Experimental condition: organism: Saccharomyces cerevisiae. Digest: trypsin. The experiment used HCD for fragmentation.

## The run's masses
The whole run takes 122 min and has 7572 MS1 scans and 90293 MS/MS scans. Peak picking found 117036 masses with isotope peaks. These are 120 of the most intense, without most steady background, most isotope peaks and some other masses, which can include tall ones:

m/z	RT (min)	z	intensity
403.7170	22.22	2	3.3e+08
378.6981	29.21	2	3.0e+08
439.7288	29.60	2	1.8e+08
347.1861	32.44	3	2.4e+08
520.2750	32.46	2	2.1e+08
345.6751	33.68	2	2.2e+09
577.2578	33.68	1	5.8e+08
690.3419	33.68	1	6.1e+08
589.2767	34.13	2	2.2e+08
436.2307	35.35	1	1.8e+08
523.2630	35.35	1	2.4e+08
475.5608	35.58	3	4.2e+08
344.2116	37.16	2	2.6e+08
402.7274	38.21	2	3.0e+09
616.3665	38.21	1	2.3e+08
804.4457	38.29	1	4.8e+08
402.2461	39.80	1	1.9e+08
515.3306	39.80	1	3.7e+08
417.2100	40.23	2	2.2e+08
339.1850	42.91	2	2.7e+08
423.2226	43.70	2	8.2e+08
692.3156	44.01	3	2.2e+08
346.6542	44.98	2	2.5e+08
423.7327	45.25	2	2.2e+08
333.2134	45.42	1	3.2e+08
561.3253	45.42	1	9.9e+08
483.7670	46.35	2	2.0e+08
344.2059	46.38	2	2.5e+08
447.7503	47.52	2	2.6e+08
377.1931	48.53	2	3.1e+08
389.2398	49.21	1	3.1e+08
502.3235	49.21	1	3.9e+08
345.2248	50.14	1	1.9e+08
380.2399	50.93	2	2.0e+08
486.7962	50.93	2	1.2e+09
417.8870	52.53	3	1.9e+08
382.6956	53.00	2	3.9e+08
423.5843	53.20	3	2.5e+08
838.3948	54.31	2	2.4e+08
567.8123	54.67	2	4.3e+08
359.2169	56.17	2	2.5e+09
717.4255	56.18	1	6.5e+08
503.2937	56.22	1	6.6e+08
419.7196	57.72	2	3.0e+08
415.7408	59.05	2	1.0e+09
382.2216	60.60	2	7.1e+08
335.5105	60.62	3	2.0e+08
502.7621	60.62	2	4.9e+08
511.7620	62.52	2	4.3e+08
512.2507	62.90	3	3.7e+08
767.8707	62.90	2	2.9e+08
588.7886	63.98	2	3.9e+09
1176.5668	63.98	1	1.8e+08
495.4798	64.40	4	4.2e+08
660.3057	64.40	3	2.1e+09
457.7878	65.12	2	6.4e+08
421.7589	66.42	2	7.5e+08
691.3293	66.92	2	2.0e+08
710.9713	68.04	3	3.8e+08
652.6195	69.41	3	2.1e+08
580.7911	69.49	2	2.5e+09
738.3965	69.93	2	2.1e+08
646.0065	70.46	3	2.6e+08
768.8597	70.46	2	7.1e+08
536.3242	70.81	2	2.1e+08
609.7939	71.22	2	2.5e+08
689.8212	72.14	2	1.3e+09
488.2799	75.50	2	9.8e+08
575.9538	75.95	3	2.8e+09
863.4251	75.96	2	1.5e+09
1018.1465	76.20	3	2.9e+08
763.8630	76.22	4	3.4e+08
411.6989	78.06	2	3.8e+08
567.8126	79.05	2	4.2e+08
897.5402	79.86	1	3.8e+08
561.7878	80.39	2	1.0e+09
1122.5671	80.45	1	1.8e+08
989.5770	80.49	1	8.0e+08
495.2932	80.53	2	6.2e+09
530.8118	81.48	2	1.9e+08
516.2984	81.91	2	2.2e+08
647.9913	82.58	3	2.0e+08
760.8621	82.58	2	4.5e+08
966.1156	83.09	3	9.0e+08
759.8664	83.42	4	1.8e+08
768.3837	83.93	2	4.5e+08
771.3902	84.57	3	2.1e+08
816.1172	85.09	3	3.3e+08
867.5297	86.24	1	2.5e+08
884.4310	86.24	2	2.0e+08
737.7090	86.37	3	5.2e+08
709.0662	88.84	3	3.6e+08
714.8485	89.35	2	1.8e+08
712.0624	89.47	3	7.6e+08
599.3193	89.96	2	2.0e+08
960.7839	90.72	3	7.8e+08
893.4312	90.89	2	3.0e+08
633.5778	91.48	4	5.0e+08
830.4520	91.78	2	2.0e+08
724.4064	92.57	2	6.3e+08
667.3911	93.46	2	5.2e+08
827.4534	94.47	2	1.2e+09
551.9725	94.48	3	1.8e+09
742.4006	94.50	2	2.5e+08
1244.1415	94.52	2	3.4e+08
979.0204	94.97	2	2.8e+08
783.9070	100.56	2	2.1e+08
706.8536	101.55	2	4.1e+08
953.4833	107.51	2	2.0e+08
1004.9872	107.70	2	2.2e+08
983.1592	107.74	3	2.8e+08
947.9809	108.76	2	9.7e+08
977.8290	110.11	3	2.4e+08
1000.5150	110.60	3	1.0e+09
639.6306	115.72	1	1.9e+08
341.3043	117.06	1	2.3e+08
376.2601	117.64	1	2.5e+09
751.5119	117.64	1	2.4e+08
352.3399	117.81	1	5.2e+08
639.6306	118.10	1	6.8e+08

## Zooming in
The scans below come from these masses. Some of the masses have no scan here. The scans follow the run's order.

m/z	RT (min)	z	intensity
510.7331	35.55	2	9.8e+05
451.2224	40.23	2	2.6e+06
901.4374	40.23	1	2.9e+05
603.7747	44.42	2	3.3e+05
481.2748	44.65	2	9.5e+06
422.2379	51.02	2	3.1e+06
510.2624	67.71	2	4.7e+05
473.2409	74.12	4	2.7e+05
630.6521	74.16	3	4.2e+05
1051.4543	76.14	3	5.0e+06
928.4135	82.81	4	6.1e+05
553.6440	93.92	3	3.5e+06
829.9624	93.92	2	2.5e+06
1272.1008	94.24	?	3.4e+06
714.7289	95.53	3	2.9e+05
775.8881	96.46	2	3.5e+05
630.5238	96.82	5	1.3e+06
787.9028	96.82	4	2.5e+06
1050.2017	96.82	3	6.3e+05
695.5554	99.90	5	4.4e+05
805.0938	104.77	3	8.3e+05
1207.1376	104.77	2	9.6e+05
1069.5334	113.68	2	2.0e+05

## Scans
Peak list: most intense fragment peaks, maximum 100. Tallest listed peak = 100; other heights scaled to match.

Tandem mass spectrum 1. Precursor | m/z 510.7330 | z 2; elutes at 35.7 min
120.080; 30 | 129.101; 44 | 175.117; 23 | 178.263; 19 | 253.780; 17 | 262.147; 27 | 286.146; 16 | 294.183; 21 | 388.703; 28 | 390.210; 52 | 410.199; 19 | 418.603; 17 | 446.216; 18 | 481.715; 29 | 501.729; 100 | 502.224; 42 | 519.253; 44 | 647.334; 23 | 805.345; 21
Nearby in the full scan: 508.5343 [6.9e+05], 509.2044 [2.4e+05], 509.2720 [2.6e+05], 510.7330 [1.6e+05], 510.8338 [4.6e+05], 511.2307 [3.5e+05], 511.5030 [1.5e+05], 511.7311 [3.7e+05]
Rank 1: EDEKESQR (prob. 0.99)
Ions assigned: 175.117 y1, 286.146 y2-17, 388.703 y6^2+, 390.210 y3, 446.216 y7^2+, 501.729 p-18^2+, 502.224 b4, 519.253 y4, 647.334 y5

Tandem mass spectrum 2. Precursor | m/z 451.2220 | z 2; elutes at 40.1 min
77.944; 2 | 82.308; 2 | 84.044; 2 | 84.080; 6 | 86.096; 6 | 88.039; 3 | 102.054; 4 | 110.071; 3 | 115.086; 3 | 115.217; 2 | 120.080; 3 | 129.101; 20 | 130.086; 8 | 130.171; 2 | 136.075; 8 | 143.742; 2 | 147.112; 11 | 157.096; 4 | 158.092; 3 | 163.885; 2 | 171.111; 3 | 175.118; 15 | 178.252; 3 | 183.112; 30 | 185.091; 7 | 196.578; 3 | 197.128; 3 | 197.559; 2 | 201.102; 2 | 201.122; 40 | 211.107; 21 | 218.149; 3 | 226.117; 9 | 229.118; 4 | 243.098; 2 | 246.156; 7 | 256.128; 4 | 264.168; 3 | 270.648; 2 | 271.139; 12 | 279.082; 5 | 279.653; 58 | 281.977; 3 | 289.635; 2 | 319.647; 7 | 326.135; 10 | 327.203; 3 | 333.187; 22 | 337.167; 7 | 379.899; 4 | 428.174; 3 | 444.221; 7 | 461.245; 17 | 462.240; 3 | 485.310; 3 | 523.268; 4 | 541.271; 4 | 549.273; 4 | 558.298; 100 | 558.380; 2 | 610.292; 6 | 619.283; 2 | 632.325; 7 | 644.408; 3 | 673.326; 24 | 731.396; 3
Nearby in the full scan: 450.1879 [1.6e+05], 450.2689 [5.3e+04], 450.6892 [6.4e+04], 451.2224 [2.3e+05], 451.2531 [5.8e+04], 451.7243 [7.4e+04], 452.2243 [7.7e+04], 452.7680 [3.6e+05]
Rank 1: EVDPQSAR (prob. 0.99)
Ions assigned: 84.044 Imm-E-18, 88.039 Imm-D, 102.054 a1, 158.092 y1-17, 175.118 y1, 201.122 a2, 211.107 b2-18, 226.117 PQ internal, 229.118 b2, 246.156 y2, 270.648 y5-18^2+, 271.139 y5-17^2+, 279.653 y5^2+, 326.135 b3-18, 333.187 y3, 337.167 y6^2+, 428.174 DPQS internal, 444.221 y4-17, 461.245 y4, 541.271 y5-17, 558.298 y5, 673.326 y6

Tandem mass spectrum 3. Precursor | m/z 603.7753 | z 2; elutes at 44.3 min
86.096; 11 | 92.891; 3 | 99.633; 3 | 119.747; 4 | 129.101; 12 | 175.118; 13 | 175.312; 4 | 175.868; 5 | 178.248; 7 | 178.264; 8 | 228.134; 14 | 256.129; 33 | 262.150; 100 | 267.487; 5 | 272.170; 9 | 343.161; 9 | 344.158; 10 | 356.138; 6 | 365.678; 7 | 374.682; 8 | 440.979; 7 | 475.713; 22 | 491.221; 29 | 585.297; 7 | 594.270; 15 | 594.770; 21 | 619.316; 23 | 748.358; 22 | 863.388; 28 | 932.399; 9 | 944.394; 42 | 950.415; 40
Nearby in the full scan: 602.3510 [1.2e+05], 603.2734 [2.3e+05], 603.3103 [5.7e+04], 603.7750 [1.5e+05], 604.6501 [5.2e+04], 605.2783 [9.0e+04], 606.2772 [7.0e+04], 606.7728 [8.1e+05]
Rank 1: QQSDKNNELM (prob. 0.60)
Ions assigned: 86.096 Imm-L/I, 344.158 b3, 365.678 y6-18^2+, 374.682 y6^2+, 475.713 y8^2+, 594.770 p-18^2+, 748.358 y6, 863.388 y7, 932.399 y8-18, 944.394 b8, 950.415 y8

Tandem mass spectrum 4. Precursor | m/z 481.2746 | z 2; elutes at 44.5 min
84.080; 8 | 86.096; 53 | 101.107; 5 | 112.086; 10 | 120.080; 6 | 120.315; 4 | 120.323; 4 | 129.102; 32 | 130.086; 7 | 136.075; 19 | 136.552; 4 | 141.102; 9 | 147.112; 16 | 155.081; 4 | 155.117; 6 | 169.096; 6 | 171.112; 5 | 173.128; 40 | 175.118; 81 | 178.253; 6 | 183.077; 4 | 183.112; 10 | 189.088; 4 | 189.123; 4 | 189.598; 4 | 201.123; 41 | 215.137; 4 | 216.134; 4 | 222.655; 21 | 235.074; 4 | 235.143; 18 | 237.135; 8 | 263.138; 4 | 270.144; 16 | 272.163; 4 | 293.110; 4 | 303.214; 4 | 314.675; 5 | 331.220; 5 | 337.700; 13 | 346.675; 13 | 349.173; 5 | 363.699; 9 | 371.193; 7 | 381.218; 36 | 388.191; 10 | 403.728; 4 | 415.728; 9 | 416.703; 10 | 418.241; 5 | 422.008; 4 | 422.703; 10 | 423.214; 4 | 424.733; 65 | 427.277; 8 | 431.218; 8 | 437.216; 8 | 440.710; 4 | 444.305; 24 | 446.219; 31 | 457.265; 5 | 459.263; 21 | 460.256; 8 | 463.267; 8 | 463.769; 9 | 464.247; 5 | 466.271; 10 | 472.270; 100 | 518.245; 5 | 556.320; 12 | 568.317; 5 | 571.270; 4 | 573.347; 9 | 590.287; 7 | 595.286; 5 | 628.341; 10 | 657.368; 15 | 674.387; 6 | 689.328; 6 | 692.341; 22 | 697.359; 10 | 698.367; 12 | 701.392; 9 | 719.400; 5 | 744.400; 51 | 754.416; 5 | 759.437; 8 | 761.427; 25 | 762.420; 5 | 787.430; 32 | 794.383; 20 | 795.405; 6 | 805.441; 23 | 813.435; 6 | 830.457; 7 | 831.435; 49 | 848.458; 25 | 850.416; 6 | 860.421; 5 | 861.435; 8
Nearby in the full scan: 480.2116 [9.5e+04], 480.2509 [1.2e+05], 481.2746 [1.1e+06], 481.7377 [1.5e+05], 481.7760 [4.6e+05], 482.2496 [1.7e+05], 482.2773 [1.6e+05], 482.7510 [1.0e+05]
Rank 1: LSSTEIRR (prob. 0.99)
Ions assigned: 86.096 Imm-L/I, 112.086 Imm-R-17, 173.128 a2, 175.118 y1, 183.112 b2-18, 189.088 ST internal, 201.123 b2, 270.144 b3-18, 331.220 y2, 337.700 y5^2+, 371.193 b4-18, 381.218 y6^2+, 415.728 y7-18^2+, 424.733 y7^2+, 427.277 y3-17, 444.305 y3, 472.270 p-18^2+, 518.245 b5, 556.320 y4-17, 573.347 y4, 657.368 y5-17, 744.400 y6-17, 759.437 a7, 761.427 y6, 787.430 b7, 831.435 y7-17, 848.458 y7

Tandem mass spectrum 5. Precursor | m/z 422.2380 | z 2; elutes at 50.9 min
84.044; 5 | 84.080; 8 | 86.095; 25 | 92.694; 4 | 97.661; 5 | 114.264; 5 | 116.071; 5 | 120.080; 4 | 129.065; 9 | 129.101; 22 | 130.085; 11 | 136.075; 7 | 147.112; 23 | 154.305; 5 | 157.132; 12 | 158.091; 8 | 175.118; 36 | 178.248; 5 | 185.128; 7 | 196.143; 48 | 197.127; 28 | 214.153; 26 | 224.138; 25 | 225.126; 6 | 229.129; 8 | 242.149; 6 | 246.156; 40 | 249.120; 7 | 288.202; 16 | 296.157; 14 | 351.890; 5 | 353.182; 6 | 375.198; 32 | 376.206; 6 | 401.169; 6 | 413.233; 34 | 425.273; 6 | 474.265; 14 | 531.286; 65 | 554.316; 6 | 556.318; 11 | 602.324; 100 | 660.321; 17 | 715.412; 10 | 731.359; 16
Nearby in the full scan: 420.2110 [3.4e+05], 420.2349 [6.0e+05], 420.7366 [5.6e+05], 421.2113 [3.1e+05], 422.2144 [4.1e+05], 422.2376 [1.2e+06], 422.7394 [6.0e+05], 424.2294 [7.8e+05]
Rank 1: QLAGVEAR (prob. 0.99)
Ions assigned: 84.044 Imm-E-18, 86.095 Imm-L/I, 129.065 AG internal, 157.132 LA-28 internal, 158.091 y1-17, 175.118 y1, 185.128 LA internal, 214.153 a2, 224.138 b2-18, 225.126 b2-17, 229.129 y2-17, 242.149 b2, 246.156 y2, 296.157 b3-17, 353.182 b4-17, 375.198 y3, 413.233 p-18^2+, 474.265 y4, 531.286 y5, 602.324 y6, 715.412 y7

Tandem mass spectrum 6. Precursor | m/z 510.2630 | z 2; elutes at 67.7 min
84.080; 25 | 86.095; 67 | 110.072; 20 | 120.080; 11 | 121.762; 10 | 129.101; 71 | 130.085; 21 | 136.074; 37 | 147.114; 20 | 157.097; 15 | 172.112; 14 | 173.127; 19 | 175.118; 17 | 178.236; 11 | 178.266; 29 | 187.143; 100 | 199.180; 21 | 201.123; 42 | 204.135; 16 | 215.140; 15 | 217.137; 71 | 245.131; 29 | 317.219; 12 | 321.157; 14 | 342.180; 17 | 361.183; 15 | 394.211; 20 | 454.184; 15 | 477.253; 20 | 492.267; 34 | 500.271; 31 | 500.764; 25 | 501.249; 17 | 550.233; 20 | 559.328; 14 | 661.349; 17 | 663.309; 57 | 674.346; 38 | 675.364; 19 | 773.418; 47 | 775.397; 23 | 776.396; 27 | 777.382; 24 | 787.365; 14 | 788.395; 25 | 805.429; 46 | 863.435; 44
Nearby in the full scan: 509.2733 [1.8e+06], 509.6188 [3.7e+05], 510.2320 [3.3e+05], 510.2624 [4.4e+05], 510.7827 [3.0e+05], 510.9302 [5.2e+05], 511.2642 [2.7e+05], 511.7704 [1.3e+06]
Rank 1: GVSILNDC[+71.0371]K (prob. 0.90)
Ions assigned: 84.080 Imm-K-17, 86.095 Imm-L/I, 129.101 a2, 130.085 y1-17, 147.114 y1, 157.097 b2, 321.157 y2, 501.249 p-18^2+, 550.233 y4, 663.309 y5, 776.396 y6, 863.435 y7

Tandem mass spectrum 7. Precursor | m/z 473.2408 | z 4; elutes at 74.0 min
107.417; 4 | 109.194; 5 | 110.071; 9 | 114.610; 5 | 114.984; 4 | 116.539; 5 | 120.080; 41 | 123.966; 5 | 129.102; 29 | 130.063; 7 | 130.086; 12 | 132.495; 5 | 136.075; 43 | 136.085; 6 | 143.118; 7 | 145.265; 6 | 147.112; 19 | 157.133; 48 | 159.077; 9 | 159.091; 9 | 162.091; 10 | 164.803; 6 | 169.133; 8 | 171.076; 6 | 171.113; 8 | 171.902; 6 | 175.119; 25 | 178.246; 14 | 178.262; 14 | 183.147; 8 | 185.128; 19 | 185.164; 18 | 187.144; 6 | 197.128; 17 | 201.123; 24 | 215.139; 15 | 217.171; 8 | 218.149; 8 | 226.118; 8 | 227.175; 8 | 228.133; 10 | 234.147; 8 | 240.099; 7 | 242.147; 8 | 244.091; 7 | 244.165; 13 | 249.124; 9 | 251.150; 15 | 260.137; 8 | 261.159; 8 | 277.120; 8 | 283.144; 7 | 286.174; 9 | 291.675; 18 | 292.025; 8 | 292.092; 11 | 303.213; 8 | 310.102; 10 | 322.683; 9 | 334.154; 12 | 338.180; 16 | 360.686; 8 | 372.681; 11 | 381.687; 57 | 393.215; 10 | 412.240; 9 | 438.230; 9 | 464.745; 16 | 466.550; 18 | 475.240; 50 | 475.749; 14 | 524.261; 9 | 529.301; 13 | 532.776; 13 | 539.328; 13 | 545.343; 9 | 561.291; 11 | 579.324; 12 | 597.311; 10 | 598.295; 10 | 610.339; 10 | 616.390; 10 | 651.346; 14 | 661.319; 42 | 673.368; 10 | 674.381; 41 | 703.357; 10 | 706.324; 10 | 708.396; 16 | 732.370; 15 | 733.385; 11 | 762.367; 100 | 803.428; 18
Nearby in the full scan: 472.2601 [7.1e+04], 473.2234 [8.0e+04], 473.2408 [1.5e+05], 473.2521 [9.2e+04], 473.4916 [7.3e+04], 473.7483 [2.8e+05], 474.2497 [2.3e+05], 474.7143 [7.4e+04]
Rank 1: VLHM[+15.9949]LSENFEEEIRK (prob. 0.99)
Ions assigned: 110.071 Imm-H, 120.080 Imm-F, 129.102 y1-18, 130.086 y1-17, 147.112 y1, 185.164 a2, 303.213 y2, 393.215 y6-18^2+, 475.749 y7^2+, 524.261 y8-17^2+, 532.776 y8^2+, 545.343 y4, 610.339 b5, 674.381 y5, 762.367 y12-17^2+, 803.428 y6

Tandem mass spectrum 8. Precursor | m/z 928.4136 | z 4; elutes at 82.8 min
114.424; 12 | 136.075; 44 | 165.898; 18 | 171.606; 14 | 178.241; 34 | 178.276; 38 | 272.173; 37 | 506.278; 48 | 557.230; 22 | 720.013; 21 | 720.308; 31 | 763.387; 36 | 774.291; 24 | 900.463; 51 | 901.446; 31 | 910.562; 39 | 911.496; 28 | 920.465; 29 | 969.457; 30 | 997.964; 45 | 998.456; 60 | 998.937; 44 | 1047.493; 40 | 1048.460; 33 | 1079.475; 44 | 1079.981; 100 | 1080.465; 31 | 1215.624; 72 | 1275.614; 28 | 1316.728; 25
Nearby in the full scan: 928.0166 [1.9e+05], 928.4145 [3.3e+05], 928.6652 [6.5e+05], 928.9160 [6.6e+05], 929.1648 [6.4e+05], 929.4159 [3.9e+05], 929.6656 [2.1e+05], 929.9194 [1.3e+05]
Rank 1: LSENEAM[+15.9949]IYTNDGVYGNM[+15.9949]NC[+71.0371]ILFDHQEPHPR (prob. 0.60)
Ions assigned: 136.075 Imm-Y, 272.173 y2, 506.278 y4, 763.387 y6, 774.291 b7-17, 969.457 y15^2+, 997.964 y16^2+, 998.456 y8-17, 1047.493 y17-64^2+, 1079.475 y17^2+, 1079.981 y17^2+ isotope, 1275.614 y10

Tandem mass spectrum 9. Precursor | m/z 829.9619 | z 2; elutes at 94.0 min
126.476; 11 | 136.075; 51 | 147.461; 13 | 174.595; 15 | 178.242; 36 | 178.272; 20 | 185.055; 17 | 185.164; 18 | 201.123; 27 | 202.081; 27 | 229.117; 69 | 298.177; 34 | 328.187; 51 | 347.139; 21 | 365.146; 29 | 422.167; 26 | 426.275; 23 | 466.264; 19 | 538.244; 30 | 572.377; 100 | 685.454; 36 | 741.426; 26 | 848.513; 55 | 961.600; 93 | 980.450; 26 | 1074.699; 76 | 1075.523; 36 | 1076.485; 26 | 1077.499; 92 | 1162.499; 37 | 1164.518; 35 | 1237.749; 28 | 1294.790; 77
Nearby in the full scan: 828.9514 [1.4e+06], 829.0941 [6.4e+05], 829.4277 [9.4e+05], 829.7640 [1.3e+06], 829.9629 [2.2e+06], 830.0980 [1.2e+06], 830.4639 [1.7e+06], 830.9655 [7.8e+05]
Rank 1: NSYGYIIYLPSLKK (prob. 0.99)
Ions assigned: 136.075 Imm-Y, 185.055 b2-17, 201.123 SL internal, 202.081 b2, 298.177 LPS internal, 347.139 b3-18, 365.146 b3, 422.167 b4, 572.377 y5, 685.454 y6, 848.513 y7, 961.600 y8, 1074.699 y9, 1237.749 y10, 1294.790 y11

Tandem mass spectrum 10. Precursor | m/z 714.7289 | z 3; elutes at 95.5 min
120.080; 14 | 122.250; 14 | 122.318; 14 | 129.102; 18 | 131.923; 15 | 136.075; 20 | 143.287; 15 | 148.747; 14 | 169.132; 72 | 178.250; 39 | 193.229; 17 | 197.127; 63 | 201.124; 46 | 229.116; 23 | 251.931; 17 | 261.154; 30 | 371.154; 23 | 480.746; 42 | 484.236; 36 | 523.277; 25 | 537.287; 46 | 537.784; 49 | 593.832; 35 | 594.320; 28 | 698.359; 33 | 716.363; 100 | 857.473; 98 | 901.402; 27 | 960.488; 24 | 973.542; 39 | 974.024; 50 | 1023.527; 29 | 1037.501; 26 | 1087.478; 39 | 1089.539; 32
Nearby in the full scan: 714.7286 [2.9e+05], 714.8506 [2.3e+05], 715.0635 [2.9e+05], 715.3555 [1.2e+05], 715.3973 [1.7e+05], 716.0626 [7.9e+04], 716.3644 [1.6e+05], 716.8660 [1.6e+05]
Rank 1: PVASPFHSHLLVPASDLINK (prob. 0.85)
Ions assigned: 120.080 Imm-F, 169.132 a2, 197.127 b2, 261.154 y2, 480.746 b9^2+, 537.287 b10^2+, 537.784 b10^2+ isotope, 593.832 b11^2+, 857.473 y8, 960.488 b9, 973.542 y18^2+

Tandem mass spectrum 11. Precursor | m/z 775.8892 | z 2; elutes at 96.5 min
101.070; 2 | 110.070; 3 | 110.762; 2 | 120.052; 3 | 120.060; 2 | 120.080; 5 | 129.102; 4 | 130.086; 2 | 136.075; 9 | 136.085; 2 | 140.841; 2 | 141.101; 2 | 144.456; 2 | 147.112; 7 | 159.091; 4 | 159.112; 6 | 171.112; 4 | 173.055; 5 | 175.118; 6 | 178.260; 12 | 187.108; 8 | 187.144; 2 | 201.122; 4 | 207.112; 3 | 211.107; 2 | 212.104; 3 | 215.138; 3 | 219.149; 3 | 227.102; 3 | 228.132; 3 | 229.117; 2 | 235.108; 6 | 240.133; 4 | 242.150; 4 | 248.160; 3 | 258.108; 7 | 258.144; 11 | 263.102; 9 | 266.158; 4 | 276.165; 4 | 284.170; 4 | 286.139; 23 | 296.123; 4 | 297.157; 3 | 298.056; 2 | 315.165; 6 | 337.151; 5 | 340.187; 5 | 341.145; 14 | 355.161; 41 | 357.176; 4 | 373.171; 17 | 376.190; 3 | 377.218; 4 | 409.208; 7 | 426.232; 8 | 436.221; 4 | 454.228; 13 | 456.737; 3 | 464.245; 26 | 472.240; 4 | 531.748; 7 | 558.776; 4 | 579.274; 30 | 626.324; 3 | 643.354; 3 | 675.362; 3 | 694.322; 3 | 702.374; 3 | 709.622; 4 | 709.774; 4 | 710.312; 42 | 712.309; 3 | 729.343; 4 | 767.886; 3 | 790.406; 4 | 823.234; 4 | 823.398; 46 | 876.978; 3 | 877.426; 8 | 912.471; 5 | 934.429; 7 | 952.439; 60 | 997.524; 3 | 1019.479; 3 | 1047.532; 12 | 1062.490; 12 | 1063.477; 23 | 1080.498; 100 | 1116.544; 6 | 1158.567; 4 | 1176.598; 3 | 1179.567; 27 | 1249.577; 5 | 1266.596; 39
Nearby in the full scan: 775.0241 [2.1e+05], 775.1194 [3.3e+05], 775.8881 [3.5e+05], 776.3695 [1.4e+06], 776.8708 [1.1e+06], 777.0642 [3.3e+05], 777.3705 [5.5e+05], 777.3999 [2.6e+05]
Rank 1: DFLQGLSDAEQVTK (prob. 0.90)
Ions assigned: 101.070 Imm-Q, 120.080 Imm-F, 129.102 y1-18, 130.086 y1-17, 147.112 y1, 235.108 a2, 248.160 y2, 263.102 b2, 376.190 b3, 675.362 y6, 790.406 y7, 877.426 y8, 1047.532 y10, 1158.567 y11-17

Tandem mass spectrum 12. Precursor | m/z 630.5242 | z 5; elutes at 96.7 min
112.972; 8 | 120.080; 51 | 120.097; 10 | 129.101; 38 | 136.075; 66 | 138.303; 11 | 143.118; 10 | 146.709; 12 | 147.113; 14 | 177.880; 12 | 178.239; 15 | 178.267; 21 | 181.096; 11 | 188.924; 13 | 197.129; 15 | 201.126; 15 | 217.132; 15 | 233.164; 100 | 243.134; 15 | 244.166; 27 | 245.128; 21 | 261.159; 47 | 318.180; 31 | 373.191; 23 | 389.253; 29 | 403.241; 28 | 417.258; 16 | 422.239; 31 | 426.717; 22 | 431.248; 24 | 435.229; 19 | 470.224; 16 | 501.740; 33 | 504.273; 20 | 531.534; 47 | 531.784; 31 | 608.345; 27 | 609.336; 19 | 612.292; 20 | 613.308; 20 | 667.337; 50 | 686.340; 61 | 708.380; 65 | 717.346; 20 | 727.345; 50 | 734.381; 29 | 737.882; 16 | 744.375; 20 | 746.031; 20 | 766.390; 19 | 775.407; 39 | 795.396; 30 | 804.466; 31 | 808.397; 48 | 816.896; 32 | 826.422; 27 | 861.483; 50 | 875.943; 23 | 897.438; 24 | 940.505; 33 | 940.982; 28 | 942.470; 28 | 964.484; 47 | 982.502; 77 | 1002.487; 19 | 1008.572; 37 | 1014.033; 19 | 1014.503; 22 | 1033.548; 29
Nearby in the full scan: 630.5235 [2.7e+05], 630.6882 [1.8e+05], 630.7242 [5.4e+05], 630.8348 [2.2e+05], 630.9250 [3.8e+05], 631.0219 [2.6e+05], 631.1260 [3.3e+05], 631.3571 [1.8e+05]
Rank 1: LKYQNSYEPFQYLHTDIFGPVHNLPK (prob. 0.90)
Ions assigned: 120.080 Imm-F, 129.101 y1-18, 136.075 Imm-Y, 147.113 y1, 244.166 y2, 318.180 IFG internal, 431.248 y8^2+, 608.345 y5, 708.380 y18^3+, 717.346 b6-17, 734.381 b6, 737.882 y13^2+, 804.466 y7, 861.483 y8, 897.438 b7, 1008.572 y9

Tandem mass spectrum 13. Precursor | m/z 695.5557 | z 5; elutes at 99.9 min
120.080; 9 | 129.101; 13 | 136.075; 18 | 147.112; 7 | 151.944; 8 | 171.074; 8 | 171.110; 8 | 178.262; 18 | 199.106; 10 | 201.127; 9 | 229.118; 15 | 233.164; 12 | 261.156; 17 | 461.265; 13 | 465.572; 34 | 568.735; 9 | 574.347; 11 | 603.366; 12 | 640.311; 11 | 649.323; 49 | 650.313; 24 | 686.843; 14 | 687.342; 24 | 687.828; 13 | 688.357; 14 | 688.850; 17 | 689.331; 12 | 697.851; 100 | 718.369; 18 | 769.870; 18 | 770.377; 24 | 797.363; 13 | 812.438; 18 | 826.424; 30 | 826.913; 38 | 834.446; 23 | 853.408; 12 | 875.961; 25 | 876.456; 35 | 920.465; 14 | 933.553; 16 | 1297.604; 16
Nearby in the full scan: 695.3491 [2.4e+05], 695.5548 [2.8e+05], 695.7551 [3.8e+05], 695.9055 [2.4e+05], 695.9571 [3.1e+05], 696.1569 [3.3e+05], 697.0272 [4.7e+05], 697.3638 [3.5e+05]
Rank 1: FLKDVDWDKLDYLVIDTPPGTSDEHISINK (prob. 0.90)
Ions assigned: 120.080 Imm-F, 129.101 y1-18, 136.075 Imm-Y, 147.112 y1, 199.106 TP internal, 229.118 LD internal, 233.164 a2, 261.156 b2, 461.265 y4, 465.572 y13^3+, 574.347 y5, 640.311 y12-18^2+, 649.323 y12^2+, 688.357 b11^2+, 688.850 y13-18^2+, 689.331 y13-17^2+, 697.851 y13^2+, 718.369 b6, 769.870 b12^2+, 770.377 b12^2+ isotope, 797.363 y15-17^2+, 826.424 b13^2+, 853.408 y16-18^2+, 875.961 b14^2+, 876.456 b14^2+ isotope

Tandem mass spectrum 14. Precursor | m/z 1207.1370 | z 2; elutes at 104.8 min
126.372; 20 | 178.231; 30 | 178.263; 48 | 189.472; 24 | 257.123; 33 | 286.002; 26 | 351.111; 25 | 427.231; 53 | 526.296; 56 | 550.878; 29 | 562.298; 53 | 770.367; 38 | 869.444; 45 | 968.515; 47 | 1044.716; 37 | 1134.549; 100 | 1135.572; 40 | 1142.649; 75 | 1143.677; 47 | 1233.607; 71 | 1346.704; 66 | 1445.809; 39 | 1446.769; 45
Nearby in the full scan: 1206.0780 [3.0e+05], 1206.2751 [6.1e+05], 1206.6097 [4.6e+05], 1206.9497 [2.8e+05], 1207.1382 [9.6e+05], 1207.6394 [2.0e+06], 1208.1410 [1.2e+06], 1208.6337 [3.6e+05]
Rank 1: VAQQVVDEVVLVNTDEIC[+71.0371]AAVK (prob. 0.90)
Ions assigned: 257.123 QQ internal, 427.231 b4, 526.296 b5, 562.298 y5, 869.444 b8, 968.515 b9, 1134.549 y10, 1233.607 y11, 1346.704 y12

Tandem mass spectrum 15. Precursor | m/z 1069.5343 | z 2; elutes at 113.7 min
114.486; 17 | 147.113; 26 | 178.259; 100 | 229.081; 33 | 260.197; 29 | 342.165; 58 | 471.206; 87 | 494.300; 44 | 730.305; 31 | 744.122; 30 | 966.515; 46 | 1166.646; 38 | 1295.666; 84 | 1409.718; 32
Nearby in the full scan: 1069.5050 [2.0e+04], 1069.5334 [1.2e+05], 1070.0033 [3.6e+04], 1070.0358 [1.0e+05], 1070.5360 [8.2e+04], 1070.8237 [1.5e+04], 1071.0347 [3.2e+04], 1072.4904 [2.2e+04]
Rank 1: [+42.0106]-ADLEMQIESLTEELAYLK (prob. 0.90)
Ions assigned: 147.113 y1, 229.081 b2, 260.197 y2, 342.165 b3, 471.206 b4, 494.300 y4, 730.305 b6, 966.515 y8, 1166.646 y10, 1295.666 y11

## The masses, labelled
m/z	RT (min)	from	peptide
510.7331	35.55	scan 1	EDEKESQR
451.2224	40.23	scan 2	EVDPQSAR
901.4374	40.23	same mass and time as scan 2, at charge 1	EVDPQSAR
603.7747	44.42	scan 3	QQSDKNNELM (uncertain)
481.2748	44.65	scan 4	LSSTEIRR
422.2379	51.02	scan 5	QLAGVEAR
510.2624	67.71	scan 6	GVSILNDC[+71.0371]K
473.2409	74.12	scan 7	VLHM[+15.9949]LSENFEEEIRK
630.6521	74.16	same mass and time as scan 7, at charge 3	VLHM[+15.9949]LSENFEEEIRK
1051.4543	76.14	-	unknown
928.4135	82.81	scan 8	LSENEAM[+15.9949]IYTNDGVYGNM[+15.9949]NC[+71.0371]ILFDHQEPHPR (uncertain)
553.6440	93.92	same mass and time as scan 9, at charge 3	NSYGYIIYLPSLKK
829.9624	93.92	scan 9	NSYGYIIYLPSLKK
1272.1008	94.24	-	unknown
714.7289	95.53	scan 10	PVASPFHSHLLVPASDLINK
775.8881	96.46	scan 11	DFLQGLSDAEQVTK
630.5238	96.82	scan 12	LKYQNSYEPFQYLHTDIFGPVHNLPK
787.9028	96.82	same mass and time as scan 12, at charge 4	LKYQNSYEPFQYLHTDIFGPVHNLPK
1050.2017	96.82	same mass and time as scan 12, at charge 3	LKYQNSYEPFQYLHTDIFGPVHNLPK
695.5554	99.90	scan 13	FLKDVDWDKLDYLVIDTPPGTSDEHISINK
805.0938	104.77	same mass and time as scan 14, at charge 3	VAQQVVDEVVLVNTDEIC[+71.0371]AAVK
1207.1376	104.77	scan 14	VAQQVVDEVVLVNTDEIC[+71.0371]AAVK
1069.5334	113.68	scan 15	[+42.0106]-ADLEMQIESLTEELAYLK